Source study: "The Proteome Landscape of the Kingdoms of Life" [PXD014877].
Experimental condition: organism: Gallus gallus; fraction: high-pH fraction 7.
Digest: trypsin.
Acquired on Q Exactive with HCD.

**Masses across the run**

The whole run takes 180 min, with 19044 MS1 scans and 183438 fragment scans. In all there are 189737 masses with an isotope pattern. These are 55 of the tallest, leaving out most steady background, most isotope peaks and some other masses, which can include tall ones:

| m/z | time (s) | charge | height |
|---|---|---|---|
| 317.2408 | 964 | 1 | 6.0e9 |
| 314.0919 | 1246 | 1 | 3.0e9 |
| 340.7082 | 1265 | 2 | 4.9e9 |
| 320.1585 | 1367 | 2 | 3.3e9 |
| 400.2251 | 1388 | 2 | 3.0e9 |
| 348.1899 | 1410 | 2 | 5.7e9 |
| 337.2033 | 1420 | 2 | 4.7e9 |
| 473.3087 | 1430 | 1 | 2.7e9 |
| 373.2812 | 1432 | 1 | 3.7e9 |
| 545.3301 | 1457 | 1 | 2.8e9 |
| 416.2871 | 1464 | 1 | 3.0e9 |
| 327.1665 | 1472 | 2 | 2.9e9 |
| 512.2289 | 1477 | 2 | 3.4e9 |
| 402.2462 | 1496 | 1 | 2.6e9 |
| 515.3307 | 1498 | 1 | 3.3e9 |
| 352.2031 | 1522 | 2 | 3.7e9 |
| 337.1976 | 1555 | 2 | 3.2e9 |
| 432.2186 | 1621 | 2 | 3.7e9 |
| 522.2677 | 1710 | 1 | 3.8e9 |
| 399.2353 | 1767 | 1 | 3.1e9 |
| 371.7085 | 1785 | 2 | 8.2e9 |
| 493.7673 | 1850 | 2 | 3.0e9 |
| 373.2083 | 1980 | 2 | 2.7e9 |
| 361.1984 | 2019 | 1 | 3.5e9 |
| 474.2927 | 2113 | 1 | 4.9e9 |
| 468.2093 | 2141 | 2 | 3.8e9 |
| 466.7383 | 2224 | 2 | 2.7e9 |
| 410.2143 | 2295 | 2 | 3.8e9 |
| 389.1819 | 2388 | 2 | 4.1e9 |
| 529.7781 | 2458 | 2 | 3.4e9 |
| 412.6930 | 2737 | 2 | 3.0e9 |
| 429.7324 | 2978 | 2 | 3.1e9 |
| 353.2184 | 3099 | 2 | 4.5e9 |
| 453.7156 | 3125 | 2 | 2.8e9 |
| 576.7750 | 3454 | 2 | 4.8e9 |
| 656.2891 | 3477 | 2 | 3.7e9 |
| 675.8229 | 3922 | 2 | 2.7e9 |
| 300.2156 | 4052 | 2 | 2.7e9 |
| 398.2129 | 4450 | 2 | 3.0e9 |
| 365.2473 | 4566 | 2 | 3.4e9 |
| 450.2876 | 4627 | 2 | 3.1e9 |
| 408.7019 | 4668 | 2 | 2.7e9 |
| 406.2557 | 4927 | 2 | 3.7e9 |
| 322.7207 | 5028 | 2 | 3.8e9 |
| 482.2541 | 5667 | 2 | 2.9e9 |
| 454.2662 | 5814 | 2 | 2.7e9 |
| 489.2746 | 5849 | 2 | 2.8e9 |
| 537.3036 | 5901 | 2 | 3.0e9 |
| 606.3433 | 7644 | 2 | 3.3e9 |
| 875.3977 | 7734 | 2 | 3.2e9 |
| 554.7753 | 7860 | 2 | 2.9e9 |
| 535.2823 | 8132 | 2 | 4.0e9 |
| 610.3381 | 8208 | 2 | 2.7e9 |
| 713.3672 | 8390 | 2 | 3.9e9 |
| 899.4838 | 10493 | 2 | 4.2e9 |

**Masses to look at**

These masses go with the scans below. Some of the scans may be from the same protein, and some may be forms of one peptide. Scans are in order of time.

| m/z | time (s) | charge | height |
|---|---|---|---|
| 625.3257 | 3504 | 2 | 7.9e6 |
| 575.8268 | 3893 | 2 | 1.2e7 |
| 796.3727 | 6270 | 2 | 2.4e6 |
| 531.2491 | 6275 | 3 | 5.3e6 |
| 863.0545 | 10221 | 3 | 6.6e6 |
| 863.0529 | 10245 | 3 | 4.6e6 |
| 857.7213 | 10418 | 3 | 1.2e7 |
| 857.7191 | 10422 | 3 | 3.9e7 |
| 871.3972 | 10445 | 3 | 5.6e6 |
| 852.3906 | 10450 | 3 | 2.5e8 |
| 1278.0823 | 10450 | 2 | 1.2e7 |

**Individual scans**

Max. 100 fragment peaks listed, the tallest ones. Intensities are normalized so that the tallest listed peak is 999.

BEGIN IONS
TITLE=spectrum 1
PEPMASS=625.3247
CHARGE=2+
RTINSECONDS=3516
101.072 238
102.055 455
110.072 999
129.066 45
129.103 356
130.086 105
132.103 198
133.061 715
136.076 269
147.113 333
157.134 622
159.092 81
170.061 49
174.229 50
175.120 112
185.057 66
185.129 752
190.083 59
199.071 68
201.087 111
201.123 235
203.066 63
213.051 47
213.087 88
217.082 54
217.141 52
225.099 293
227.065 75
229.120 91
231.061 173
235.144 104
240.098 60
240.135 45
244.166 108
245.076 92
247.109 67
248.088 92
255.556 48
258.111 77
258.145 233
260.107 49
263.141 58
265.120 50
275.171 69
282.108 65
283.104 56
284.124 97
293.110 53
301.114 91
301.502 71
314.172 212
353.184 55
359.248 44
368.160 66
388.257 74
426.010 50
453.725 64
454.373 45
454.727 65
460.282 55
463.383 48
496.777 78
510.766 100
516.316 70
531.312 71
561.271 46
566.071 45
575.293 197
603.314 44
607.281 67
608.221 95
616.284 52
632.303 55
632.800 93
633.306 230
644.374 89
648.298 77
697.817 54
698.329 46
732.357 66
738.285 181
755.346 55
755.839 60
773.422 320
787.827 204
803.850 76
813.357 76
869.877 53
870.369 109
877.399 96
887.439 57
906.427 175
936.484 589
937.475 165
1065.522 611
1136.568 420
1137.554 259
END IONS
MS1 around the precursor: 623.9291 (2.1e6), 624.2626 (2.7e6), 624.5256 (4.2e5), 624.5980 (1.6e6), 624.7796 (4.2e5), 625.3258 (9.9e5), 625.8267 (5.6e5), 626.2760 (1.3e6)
Peaks accounted for: [(147.113, "y_1"), (275.171, "y_2"), (388.257, "y_3"), (516.316, "y_4"), (644.374, "y_5"), (773.422, "y_6"), (936.484, "y_7"), (1065.522, "y_8"), (1136.568, "y_9"), (185.129, "b_2"), (314.172, "b_3"), (129.103, "y_1-H2O"), (130.086, "y_1-NH3"), (258.145, "y_2-NH3"), (157.134, "a_2"), (101.072, "imm Q"), (102.055, "imm E"), (136.076, "imm Y")]
What it could be:
1) IAEYEQQLQK	confident

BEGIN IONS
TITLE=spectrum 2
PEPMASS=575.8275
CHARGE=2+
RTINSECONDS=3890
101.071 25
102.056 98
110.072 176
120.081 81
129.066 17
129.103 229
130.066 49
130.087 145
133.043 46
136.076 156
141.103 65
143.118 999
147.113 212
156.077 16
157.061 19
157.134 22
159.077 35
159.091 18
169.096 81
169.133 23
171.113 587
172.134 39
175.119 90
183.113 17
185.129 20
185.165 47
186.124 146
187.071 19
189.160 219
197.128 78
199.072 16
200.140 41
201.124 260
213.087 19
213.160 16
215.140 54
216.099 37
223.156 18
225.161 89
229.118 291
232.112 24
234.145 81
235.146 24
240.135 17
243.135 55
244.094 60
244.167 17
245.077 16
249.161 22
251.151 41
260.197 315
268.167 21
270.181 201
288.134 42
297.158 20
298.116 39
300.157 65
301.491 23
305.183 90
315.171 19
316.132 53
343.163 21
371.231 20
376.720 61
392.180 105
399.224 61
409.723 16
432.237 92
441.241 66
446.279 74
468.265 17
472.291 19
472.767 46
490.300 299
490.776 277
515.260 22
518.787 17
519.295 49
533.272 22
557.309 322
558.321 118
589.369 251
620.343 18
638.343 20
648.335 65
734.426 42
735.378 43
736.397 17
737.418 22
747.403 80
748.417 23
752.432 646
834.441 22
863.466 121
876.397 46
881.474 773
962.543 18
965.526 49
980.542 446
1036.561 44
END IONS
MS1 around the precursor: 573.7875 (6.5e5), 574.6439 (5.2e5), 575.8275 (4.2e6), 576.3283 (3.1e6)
Peaks accounted for: [(147.113, "y_1"), (234.145, "y_2"), (305.183, "y_3"), (490.300, "y_4"), (589.369, "y_5"), (752.432, "y_6"), (376.720, "y_6(2+)"), (881.474, "y_7"), (441.241, "y_7(2+)"), (980.542, "y_8"), (490.776, "y_8(2+)"), (171.113, "b_2"), (270.181, "b_3"), (399.224, "b_4"), (129.103, "y_1-H2O"), (130.087, "y_1-NH3"), (472.291, "y_4-H2O"), (734.426, "y_6-H2O"), (863.466, "y_7-H2O"), (432.237, "y_7-H2O(2+)"), (143.118, "a_2"), (371.231, "a_4"), (159.077, "int(AS)"), (185.165, "int(IV-CO)"), (201.124, "int(VE-CO)"), (213.160, "int(IV)"), (229.118, "int(VE)"), (392.180, "int(VEY)"), (519.295, "int(YVK[+57.0215]A)"), (102.056, "imm E"), (136.076, "imm Y")]
What it could be:
1) GIVEYVK[+57.0215]ASK	probable

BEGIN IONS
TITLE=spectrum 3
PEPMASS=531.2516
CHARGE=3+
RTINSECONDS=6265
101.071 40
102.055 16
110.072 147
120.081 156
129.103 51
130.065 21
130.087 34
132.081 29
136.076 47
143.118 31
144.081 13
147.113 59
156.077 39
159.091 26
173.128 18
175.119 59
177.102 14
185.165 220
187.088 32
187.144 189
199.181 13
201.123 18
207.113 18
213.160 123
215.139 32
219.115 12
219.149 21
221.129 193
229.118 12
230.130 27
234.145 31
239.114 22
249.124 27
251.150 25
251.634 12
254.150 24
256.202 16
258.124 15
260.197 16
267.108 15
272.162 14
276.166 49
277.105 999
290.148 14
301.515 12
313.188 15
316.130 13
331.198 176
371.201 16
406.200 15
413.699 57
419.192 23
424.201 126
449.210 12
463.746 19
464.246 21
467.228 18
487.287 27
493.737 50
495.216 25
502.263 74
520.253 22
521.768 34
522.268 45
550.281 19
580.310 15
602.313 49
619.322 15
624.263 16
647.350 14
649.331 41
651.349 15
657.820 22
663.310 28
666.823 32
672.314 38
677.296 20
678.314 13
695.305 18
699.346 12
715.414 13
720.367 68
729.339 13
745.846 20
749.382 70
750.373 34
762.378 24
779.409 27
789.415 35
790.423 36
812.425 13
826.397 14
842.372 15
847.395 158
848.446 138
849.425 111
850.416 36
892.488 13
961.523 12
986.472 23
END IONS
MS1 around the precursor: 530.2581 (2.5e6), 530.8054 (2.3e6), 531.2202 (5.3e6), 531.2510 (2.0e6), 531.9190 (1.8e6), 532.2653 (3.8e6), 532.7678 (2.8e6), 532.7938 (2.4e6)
Peaks accounted for: [(175.119, "y_1"), (276.166, "y_2"), (502.263, "y_4"), (251.634, "y_4(2+)"), (649.331, "y_5"), (720.367, "y_6"), (986.472, "y_8"), (493.737, "y_8(2+)"), (550.281, "y_9(2+)"), (672.314, "y_11(2+)"), (745.846, "y_12(2+)"), (249.124, "b_2"), (663.310, "y_11-H2O(2+)"), (221.129, "a_2"), (102.055, "imm E"), (110.072, "imm H"), (120.081, "imm F")]
What it could be:
1) TFEDLHEAFPETR	confident

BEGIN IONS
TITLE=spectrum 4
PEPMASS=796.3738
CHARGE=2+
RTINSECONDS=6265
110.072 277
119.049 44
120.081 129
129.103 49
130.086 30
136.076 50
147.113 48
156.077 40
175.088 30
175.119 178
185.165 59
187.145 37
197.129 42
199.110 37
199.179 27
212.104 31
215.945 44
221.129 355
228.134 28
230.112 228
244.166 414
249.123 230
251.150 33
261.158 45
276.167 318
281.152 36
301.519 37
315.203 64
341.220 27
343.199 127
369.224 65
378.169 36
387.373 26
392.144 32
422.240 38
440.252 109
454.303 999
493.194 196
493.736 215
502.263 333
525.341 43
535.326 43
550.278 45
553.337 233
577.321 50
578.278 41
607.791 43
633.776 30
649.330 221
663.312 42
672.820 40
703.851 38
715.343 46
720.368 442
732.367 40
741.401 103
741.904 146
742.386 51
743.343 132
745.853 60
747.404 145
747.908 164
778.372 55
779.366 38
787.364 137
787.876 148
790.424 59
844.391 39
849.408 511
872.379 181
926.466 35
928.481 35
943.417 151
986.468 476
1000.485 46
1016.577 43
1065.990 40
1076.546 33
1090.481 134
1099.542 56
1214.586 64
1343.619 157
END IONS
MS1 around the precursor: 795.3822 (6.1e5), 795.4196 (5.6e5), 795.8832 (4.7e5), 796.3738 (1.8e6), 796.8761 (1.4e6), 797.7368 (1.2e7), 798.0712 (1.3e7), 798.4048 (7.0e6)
Same neutral mass as scan 3, in a different charge state and at about the same time. The peaks in common include that scan's y_2, y_4, y_5, y_6, y_8, y_8(2+), y_9(2+) and y_12(2+).
Peaks accounted for: [(175.119, "y_1"), (276.167, "y_2"), (502.263, "y_4"), (649.330, "y_5"), (720.368, "y_6"), (849.408, "y_7"), (986.468, "y_8"), (493.736, "y_8(2+)"), (1099.542, "y_9"), (550.278, "y_9(2+)"), (1214.586, "y_10"), (607.791, "y_10(2+)"), (1343.619, "y_11"), (745.853, "y_12(2+)"), (249.123, "b_2"), (378.169, "b_3"), (493.194, "b_4"), (743.343, "b_6"), (872.379, "b_7"), (943.417, "b_8"), (1090.481, "b_9"), (663.312, "y_11-H2O(2+)"), (221.129, "a_2"), (715.343, "a_6"), (787.364, "precursor-H2O(2+)"), (251.150, "int(LH)"), (392.144, "int(FED)"), (110.072, "imm H"), (120.081, "imm F")]
What it could be:
1) TFEDLHEAFPETR	confident

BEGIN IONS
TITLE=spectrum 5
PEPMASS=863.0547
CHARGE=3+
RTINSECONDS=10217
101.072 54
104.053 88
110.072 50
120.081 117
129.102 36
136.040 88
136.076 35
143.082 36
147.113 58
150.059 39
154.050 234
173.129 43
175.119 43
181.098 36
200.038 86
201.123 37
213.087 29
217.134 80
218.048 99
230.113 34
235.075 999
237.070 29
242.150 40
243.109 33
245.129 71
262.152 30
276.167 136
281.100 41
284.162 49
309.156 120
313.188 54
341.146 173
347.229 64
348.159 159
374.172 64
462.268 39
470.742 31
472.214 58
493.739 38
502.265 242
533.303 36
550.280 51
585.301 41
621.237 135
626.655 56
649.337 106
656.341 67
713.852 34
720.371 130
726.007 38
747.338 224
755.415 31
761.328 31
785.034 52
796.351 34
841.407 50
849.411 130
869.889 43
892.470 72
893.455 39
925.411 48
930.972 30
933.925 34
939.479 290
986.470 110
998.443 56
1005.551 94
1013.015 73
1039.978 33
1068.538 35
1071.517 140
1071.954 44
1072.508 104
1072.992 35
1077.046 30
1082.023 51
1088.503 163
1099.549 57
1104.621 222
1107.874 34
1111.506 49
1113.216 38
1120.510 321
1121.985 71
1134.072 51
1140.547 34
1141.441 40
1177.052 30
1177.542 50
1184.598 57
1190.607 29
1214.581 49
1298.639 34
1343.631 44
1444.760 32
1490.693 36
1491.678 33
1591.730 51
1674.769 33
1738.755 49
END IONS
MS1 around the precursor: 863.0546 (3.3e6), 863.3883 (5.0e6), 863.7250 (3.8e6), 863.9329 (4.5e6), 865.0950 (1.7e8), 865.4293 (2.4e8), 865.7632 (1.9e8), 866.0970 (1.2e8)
Compared with scan 4, the neutral mass is about 995.41 Da heavier. Recurring here: that scan's y_6, y_7, y_8, y_8(2+), y_9, y_9(2+), y_10 and y_11. Shifted by that mass: that scan's b_6 to 1738.755 (b_14 here).
Peaks accounted for: [(175.119, "y_1"), (276.167, "y_2"), (502.265, "y_4"), (649.337, "y_5"), (720.371, "y_6"), (849.411, "y_7"), (986.470, "y_8"), (493.739, "y_8(2+)"), (1099.549, "y_9"), (550.280, "y_9(2+)"), (1214.581, "y_10"), (1343.631, "y_11"), (1490.693, "y_12"), (1591.730, "y_13"), (933.925, "y_15(2+)"), (998.443, "y_16(2+)"), (1120.510, "y_18(2+)"), (747.338, "y_18(3+)"), (1177.052, "y_19(2+)"), (785.034, "y_19(3+)"), (235.075, "b_2"), (348.159, "b_3"), (1738.755, "b_14"), (869.889, "b_14(2+)"), (1674.769, "y_14-CH4SO"), (1088.503, "y_18-CH4SO(2+)"), (1111.506, "y_18-H2O(2+)"), (284.162, "b_3-CH4SO"), (925.411, "b_15-H2O(2+)"), (217.134, "int(PF-CO)"), (245.129, "int(PF)"), (374.172, "int(PFE)"), (101.072, "imm Q"), (104.053, "imm M"), (110.072, "imm H"), (120.081, "imm F")]
What it could be:
1) SM[+15.9949]IPFEQM[+15.9949]TFEDLHEAFPETR	confident

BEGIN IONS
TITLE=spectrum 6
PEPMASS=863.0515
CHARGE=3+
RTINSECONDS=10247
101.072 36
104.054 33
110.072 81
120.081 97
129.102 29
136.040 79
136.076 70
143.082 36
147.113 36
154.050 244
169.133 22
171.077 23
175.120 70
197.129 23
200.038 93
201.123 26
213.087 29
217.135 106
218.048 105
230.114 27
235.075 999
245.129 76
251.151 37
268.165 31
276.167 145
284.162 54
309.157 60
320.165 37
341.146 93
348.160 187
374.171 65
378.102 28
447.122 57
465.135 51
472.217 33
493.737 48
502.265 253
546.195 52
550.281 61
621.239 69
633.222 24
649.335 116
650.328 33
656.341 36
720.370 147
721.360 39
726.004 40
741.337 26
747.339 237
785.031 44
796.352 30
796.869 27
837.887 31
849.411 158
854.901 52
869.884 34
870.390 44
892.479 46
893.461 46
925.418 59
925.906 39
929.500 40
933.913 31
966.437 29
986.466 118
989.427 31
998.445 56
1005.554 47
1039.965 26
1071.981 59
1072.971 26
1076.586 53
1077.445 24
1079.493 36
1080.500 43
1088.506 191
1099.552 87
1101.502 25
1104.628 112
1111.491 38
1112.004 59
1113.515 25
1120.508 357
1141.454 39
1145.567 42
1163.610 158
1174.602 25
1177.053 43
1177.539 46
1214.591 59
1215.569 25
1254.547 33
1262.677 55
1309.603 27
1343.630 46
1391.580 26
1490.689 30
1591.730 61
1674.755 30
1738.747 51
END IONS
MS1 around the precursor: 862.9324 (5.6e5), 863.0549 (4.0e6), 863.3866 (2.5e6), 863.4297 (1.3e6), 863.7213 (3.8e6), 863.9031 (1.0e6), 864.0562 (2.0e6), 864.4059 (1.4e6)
Same precursor as scan 5. Shared peaks include scan 5's y_12, y_13, y_15(2+), y_16(2+), y_18(2+), y_18(3+), y_19(2+) and y_19(3+).
Peaks accounted for: [(175.120, "y_1"), (276.167, "y_2"), (502.265, "y_4"), (649.335, "y_5"), (720.370, "y_6"), (849.411, "y_7"), (986.466, "y_8"), (493.737, "y_8(2+)"), (1099.552, "y_9"), (550.281, "y_9(2+)"), (1214.591, "y_10"), (1343.630, "y_11"), (1490.689, "y_12"), (1591.730, "y_13"), (933.913, "y_15(2+)"), (998.445, "y_16(2+)"), (1071.981, "y_17(2+)"), (1120.508, "y_18(2+)"), (747.339, "y_18(3+)"), (1177.053, "y_19(2+)"), (785.031, "y_19(3+)"), (235.075, "b_2"), (348.160, "b_3"), (1738.747, "b_14"), (869.884, "b_14(2+)"), (925.418, "y_15-NH3(2+)"), (989.427, "y_16-H2O(2+)"), (1088.506, "y_18-CH4SO(2+)"), (1111.491, "y_18-H2O(2+)"), (1112.004, "y_18-NH3(2+)"), (171.077, "b_2-CH4SO"), (284.162, "b_3-CH4SO"), (1674.755, "b_14-CH4SO"), (320.165, "a_3"), (217.135, "int(PF-CO)"), (245.129, "int(PF)"), (251.151, "int(LH)"), (374.171, "int(PFE)"), (101.072, "imm Q"), (104.054, "imm M"), (110.072, "imm H"), (120.081, "imm F"), (870.390, "b_14(2+) iso1")]
What it could be:
1) SM[+15.9949]IPFEQM[+15.9949]TFEDLHEAFPETR	confident

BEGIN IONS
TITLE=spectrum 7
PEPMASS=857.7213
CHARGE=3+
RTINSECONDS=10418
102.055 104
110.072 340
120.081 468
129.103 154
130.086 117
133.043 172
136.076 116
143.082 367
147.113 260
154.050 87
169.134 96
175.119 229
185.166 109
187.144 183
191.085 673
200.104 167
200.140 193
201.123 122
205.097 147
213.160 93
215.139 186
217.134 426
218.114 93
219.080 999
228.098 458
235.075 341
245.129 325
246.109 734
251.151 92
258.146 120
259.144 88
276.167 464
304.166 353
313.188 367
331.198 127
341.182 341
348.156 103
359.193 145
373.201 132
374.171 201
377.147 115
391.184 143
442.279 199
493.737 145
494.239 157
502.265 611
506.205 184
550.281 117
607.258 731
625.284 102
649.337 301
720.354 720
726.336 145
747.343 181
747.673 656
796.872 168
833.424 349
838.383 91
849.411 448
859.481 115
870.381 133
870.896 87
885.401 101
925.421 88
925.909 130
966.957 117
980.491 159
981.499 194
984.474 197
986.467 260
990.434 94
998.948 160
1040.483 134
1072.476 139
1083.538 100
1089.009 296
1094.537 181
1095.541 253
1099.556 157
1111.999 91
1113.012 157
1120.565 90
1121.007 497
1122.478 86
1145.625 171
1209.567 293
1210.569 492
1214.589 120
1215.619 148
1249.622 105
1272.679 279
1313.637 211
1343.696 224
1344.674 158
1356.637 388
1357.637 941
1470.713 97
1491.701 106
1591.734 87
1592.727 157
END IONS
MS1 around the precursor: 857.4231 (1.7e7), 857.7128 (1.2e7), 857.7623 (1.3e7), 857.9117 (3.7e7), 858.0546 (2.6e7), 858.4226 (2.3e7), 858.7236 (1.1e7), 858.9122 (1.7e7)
Against scan 6, the neutral mass is about 15.99 Da lighter. Recurring here: that scan's y_6, y_7, y_8, y_8(2+), y_9, y_9(2+), y_10 and y_13. Shifted by that mass, divided by the ion's charge: scan 6's y_15(2+) to 925.909, y_16(2+) to 990.434.
Peaks accounted for: [(175.119, "y_1"), (276.167, "y_2"), (502.265, "y_4"), (649.337, "y_5"), (720.354, "y_6"), (849.411, "y_7"), (986.467, "y_8"), (493.737, "y_8(2+)"), (1099.556, "y_9"), (550.281, "y_9(2+)"), (1214.589, "y_10"), (1591.734, "y_13"), (925.909, "y_15(2+)"), (990.434, "y_16(2+)"), (235.075, "b_2"), (348.156, "b_3"), (259.144, "y_2-NH3"), (374.171, "int(PFE)"), (102.055, "imm E"), (110.072, "imm H"), (120.081, "imm F"), (494.239, "y_8(2+) iso1"), (1592.727, "y_13 iso1")]
What it could be:
1) SM[+15.9949]IPFEQMTFEDLHEAFPETR	probable
2) SMIPFEQM[+15.9949]TFEDLHEAFPETR	unlikely
Same sequence; the site is what is uncertain.
Apparently also in the isolation window: SGTIFDNFLITDDEK [z=2] - y_1 147.113, b_3 246.109, b_4 359.193, y_3 391.184, y_5 607.258, y_7 833.424, y_8 980.491, y_9 1094.537, y_10 1209.567, y_11 1356.637

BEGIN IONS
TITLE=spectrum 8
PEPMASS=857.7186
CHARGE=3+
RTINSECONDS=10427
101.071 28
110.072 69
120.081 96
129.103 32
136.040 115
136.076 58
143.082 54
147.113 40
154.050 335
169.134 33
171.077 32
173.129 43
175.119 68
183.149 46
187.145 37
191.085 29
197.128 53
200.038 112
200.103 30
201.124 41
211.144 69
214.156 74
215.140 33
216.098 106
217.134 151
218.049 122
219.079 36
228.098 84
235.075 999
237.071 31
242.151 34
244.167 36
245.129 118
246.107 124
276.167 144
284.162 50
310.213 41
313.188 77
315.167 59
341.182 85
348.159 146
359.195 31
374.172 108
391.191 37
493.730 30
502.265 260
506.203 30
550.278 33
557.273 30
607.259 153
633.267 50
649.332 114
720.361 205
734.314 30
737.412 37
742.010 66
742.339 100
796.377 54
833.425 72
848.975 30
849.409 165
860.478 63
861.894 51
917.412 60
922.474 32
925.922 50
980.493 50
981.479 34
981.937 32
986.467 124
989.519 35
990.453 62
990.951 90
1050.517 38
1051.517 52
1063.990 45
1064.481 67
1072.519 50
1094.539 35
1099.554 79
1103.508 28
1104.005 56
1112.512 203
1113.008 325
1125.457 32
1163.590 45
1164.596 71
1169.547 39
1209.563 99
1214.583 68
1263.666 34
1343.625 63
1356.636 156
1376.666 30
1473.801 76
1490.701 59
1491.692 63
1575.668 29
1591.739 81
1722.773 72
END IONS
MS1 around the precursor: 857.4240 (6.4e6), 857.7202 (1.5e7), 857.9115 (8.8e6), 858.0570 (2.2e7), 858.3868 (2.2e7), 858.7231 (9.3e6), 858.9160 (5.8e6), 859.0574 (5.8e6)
Same precursor as scan 7 and at about the same time. Shared peaks include that scan's y_8, y_8(2+), y_9, y_9(2+), y_10, y_13, y_15(2+) and y_16(2+).
Peaks accounted for: [(175.119, "y_1"), (276.167, "y_2"), (502.265, "y_4"), (649.332, "y_5"), (720.361, "y_6"), (849.409, "y_7"), (986.467, "y_8"), (493.730, "y_8(2+)"), (1099.554, "y_9"), (550.278, "y_9(2+)"), (1214.583, "y_10"), (1343.625, "y_11"), (1490.701, "y_12"), (1591.739, "y_13"), (796.377, "y_13(2+)"), (925.922, "y_15(2+)"), (990.453, "y_16(2+)"), (1063.990, "y_17(2+)"), (1112.512, "y_18(2+)"), (742.010, "y_18(3+)"), (235.075, "b_2"), (348.159, "b_3"), (1722.773, "b_14"), (861.894, "b_14(2+)"), (981.937, "y_16-NH3(2+)"), (1103.508, "y_18-H2O(2+)"), (1104.005, "y_18-NH3(2+)"), (171.077, "b_2-CH4SO"), (284.162, "b_3-CH4SO"), (917.412, "b_15-H2O(2+)"), (183.149, "int(IP-CO)"), (211.144, "int(IP)"), (217.134, "int(PF-CO)"), (245.129, "int(PF)"), (374.172, "int(PFE)"), (633.267, "int(PFEQM)"), (734.314, "int(PFEQMT)"), (101.071, "imm Q"), (110.072, "imm H"), (120.081, "imm F"), (742.339, "y_18(3+) iso1"), (990.951, "y_16(2+) iso1"), (1113.008, "y_18(2+) iso1"), (1491.692, "y_12 iso1")]
What it could be:
1) SM[+15.9949]IPFEQMTFEDLHEAFPETR	confident
Apparently also in the isolation window: SGTIFDNFLITDDEK [z=2] - y_1 147.113, b_3 246.107, b_4 359.195, y_5 607.259, y_7 833.425, y_8 980.493, y_9 1094.539, y_10 1209.563, y_11 1356.636

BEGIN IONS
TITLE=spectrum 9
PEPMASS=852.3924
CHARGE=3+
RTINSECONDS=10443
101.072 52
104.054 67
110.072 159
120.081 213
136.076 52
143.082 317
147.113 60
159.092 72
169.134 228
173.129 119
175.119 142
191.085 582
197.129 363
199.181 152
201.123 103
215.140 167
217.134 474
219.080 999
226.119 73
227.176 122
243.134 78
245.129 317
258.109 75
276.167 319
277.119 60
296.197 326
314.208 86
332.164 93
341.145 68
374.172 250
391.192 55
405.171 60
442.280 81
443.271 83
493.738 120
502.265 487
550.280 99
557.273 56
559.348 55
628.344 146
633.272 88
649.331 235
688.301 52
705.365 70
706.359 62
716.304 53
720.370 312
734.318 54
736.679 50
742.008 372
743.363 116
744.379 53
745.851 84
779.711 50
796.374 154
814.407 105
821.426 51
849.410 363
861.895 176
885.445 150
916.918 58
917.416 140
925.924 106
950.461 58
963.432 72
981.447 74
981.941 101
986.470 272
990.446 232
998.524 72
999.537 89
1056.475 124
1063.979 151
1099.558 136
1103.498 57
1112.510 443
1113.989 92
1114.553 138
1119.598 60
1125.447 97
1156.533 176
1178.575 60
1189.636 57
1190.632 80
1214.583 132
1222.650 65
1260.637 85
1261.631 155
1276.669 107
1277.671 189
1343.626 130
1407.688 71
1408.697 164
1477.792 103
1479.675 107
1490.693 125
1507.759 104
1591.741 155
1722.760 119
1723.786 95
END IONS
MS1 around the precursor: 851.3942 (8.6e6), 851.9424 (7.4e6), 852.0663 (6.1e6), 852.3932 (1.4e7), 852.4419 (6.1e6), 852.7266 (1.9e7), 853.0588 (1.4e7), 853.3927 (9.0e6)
Against scan 8, this peptide measures about 15.98 Da lighter. Shared peaks include scan 8's y_12, y_13, y_13(2+), y_15(2+), y_16(2+), y_17(2+), y_18(2+) and y_18(3+).
Peaks accounted for: [(175.119, "y_1"), (276.167, "y_2"), (502.265, "y_4"), (649.331, "y_5"), (720.370, "y_6"), (849.410, "y_7"), (986.470, "y_8"), (493.738, "y_8(2+)"), (1099.558, "y_9"), (550.280, "y_9(2+)"), (1214.583, "y_10"), (1343.626, "y_11"), (1490.693, "y_12"), (745.851, "y_12(2+)"), (1591.741, "y_13"), (796.374, "y_13(2+)"), (861.895, "y_14(2+)"), (925.924, "y_15(2+)"), (990.446, "y_16(2+)"), (1063.979, "y_17(2+)"), (1112.510, "y_18(2+)"), (742.008, "y_18(3+)"), (219.080, "b_2"), (332.164, "b_3"), (916.918, "y_15-H2O(2+)"), (917.416, "y_15-NH3(2+)"), (981.447, "y_16-H2O(2+)"), (981.941, "y_16-NH3(2+)"), (1103.498, "y_18-H2O(2+)"), (191.085, "a_2"), (217.134, "int(PF-CO)"), (245.129, "int(PF)"), (258.109, "int(EQ)"), (277.119, "int(FE)"), (374.172, "int(PFE)"), (633.272, "int(PFEQM)"), (734.318, "int(PFEQMT)"), (101.072, "imm Q"), (104.054, "imm M"), (110.072, "imm H"), (120.081, "imm F")]
What it could be:
1) SMIPFEQMTFEDLHEAFPETR	confident
Apparently also in the isolation window: ILSISADTETIGEILK [z=2] - y_1 147.113, b_2 227.176, b_3 314.208, y_5 559.348, y_11 1189.636, y_12 1276.669

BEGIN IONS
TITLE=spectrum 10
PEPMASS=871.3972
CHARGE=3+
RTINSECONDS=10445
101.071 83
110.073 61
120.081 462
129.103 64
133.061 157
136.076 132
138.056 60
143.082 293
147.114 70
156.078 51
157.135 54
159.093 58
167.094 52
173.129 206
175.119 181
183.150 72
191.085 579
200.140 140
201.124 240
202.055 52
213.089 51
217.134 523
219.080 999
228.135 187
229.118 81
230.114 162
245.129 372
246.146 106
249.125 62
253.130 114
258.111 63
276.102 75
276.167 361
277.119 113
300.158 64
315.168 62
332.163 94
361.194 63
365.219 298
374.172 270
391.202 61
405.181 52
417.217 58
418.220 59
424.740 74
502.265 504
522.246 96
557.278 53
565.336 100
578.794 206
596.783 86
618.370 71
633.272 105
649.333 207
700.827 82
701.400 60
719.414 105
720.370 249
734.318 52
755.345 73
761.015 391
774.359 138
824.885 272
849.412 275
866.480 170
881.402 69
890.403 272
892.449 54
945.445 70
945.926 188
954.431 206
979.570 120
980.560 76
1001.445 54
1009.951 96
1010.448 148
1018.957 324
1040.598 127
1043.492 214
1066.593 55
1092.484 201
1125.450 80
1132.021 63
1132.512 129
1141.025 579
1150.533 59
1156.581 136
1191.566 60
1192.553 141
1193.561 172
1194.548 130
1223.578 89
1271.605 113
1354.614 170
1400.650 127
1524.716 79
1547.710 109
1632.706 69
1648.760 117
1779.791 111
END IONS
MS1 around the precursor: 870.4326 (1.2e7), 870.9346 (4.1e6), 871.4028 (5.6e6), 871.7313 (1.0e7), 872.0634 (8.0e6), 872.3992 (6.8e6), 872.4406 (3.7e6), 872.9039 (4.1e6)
Against scan 9, this peptide measures about 57.01 Da heavier. The peaks in common include scan 9's b_2, b_3, y_1, y_2, y_4, y_5, y_6 and y_7. Shifted by that mass, divided by the ion's charge: that scan's y_8 to 1043.492, y_8(2+) to 522.246, y_9 to 1156.581, y_9(2+) to 578.794, y_10 to 1271.605.
Peaks accounted for: [(175.119, "y_1"), (276.167, "y_2"), (502.265, "y_4"), (649.333, "y_5"), (720.370, "y_6"), (849.412, "y_7"), (1043.492, "y_8"), (522.246, "y_8(2+)"), (1156.581, "y_9"), (578.794, "y_9(2+)"), (1271.605, "y_10"), (1400.650, "y_11"), (700.827, "y_11(2+)"), (1547.710, "y_12"), (774.359, "y_12(2+)"), (1648.760, "y_13"), (824.885, "y_13(2+)"), (1779.791, "y_14"), (890.403, "y_14(2+)"), (954.431, "y_15(2+)"), (1018.957, "y_16(2+)"), (1092.484, "y_17(2+)"), (1141.025, "y_18(2+)"), (761.015, "y_18(3+)"), (219.080, "b_2"), (332.163, "b_3"), (881.402, "y_14-H2O(2+)"), (945.926, "y_15-NH3(2+)"), (1009.951, "y_16-H2O(2+)"), (1010.448, "y_16-NH3(2+)"), (1132.021, "y_18-H2O(2+)"), (1132.512, "y_18-NH3(2+)"), (1194.548, "b_10-H2O"), (191.085, "a_2"), (201.124, "int(DL-CO)"), (217.134, "int(PF-CO)"), (229.118, "int(DL)"), (230.114, "int(EQ-CO)"), (245.129, "int(PF)"), (249.125, "int(TF)"), (258.111, "int(EQ)"), (277.119, "int(FE)"), (374.172, "int(PFE)"), (633.272, "int(PFEQM)"), (734.318, "int(PFEQMT)"), (101.071, "imm Q"), (110.073, "imm H"), (120.081, "imm F")]
What it could be:
1) SMIPFEQMTFEDLH[+57.0215]EAFPETR	probable

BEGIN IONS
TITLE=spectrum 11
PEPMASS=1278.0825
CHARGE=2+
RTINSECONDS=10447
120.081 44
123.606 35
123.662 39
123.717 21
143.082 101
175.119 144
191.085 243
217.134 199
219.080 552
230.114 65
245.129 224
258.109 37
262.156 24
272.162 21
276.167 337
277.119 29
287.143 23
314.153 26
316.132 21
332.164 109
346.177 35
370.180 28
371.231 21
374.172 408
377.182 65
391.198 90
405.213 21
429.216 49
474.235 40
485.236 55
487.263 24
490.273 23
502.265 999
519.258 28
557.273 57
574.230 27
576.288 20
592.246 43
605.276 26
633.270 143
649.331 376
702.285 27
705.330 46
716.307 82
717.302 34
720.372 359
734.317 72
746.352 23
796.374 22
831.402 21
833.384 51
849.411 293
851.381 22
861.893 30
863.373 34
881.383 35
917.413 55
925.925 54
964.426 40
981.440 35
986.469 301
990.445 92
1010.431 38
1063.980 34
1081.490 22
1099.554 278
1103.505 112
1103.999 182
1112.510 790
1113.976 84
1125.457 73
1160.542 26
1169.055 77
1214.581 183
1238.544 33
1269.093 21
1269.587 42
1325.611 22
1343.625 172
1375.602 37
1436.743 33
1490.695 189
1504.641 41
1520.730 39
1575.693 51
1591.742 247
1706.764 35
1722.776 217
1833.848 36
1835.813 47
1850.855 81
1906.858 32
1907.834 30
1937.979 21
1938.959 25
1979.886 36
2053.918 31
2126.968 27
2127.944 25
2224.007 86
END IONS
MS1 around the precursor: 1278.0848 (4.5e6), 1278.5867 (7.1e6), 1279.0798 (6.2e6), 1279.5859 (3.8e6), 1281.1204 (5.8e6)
Same neutral mass as scan 9, at another charge and at about the same time. The peaks in common include that scan's y_12, y_13, y_13(2+), y_14(2+), y_15(2+), y_16(2+), y_17(2+) and y_18(2+).
Peaks accounted for: [(175.119, "y_1"), (276.167, "y_2"), (405.213, "y_3"), (502.265, "y_4"), (649.331, "y_5"), (720.372, "y_6"), (849.411, "y_7"), (986.469, "y_8"), (1099.554, "y_9"), (1214.581, "y_10"), (1343.625, "y_11"), (1490.695, "y_12"), (1591.742, "y_13"), (796.374, "y_13(2+)"), (1722.776, "y_14"), (861.893, "y_14(2+)"), (1850.855, "y_15"), (925.925, "y_15(2+)"), (1979.886, "y_16"), (990.445, "y_16(2+)"), (2126.968, "y_17"), (1063.980, "y_17(2+)"), (2224.007, "y_18"), (1112.510, "y_18(2+)"), (1169.055, "y_19(2+)"), (219.080, "b_2"), (332.164, "b_3"), (429.216, "b_4"), (576.288, "b_5"), (705.330, "b_6"), (833.384, "b_7"), (964.426, "b_8"), (1706.764, "b_14"), (1835.813, "b_15"), (1906.858, "b_16"), (2053.918, "b_17"), (485.236, "y_4-NH3"), (831.402, "y_7-H2O"), (1325.611, "y_11-H2O"), (917.413, "y_15-NH3(2+)"), (981.440, "y_16-H2O(2+)"), (1103.505, "y_18-H2O(2+)"), (1103.999, "y_18-NH3(2+)"), (1160.542, "y_19-NH3(2+)"), (314.153, "b_3-H2O"), (191.085, "a_2"), (1269.093, "precursor-H2O(2+)"), (1269.587, "precursor-NH3(2+)"), (217.134, "int(PF-CO)"), (230.114, "int(EQ-CO)"), (245.129, "int(PF)"), (258.109, "int(EQ)"), (277.119, "int(FE)"), (374.172, "int(PFE)"), (633.270, "int(PFEQM)"), (734.317, "int(PFEQMT)"), (120.081, "imm F")]
What it could be:
1) SMIPFEQMTFEDLHEAFPETR	confident

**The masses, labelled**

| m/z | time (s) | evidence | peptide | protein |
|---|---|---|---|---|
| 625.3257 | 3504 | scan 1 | IAEYEQQLQK | ATP5H |
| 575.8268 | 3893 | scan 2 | GIVEYVK[+57.0215]ASK | ATP5H |
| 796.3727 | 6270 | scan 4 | TFEDLHEAFPETR | ATP5H |
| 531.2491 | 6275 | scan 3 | TFEDLHEAFPETR | ATP5H |
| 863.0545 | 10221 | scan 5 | SM[+15.9949]IPFEQM[+15.9949]TFEDLHEAFPETR | ATP5H |
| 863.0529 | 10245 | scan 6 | SM[+15.9949]IPFEQM[+15.9949]TFEDLHEAFPETR | ATP5H |
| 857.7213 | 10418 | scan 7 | SM[+15.9949]IPFEQMTFEDLHEAFPETR (site uncertain) | ATP5H |
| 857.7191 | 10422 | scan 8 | SM[+15.9949]IPFEQMTFEDLHEAFPETR | ATP5H |
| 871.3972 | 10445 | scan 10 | SMIPFEQMTFEDLH[+57.0215]EAFPETR | ATP5H |
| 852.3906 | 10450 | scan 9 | SMIPFEQMTFEDLHEAFPETR | ATP5H |
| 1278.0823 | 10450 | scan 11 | SMIPFEQMTFEDLHEAFPETR | ATP5H |

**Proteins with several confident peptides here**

- Scans 1, 2, 3, 4, 5, 6, 7, 8, 9, 10 and 11: 4 peptides of ATP synthase subunit d, mitochondrial (ATP5H, E1C658). These scans cover residues 100-109, 112-121 and 124-144 of its 161 residues.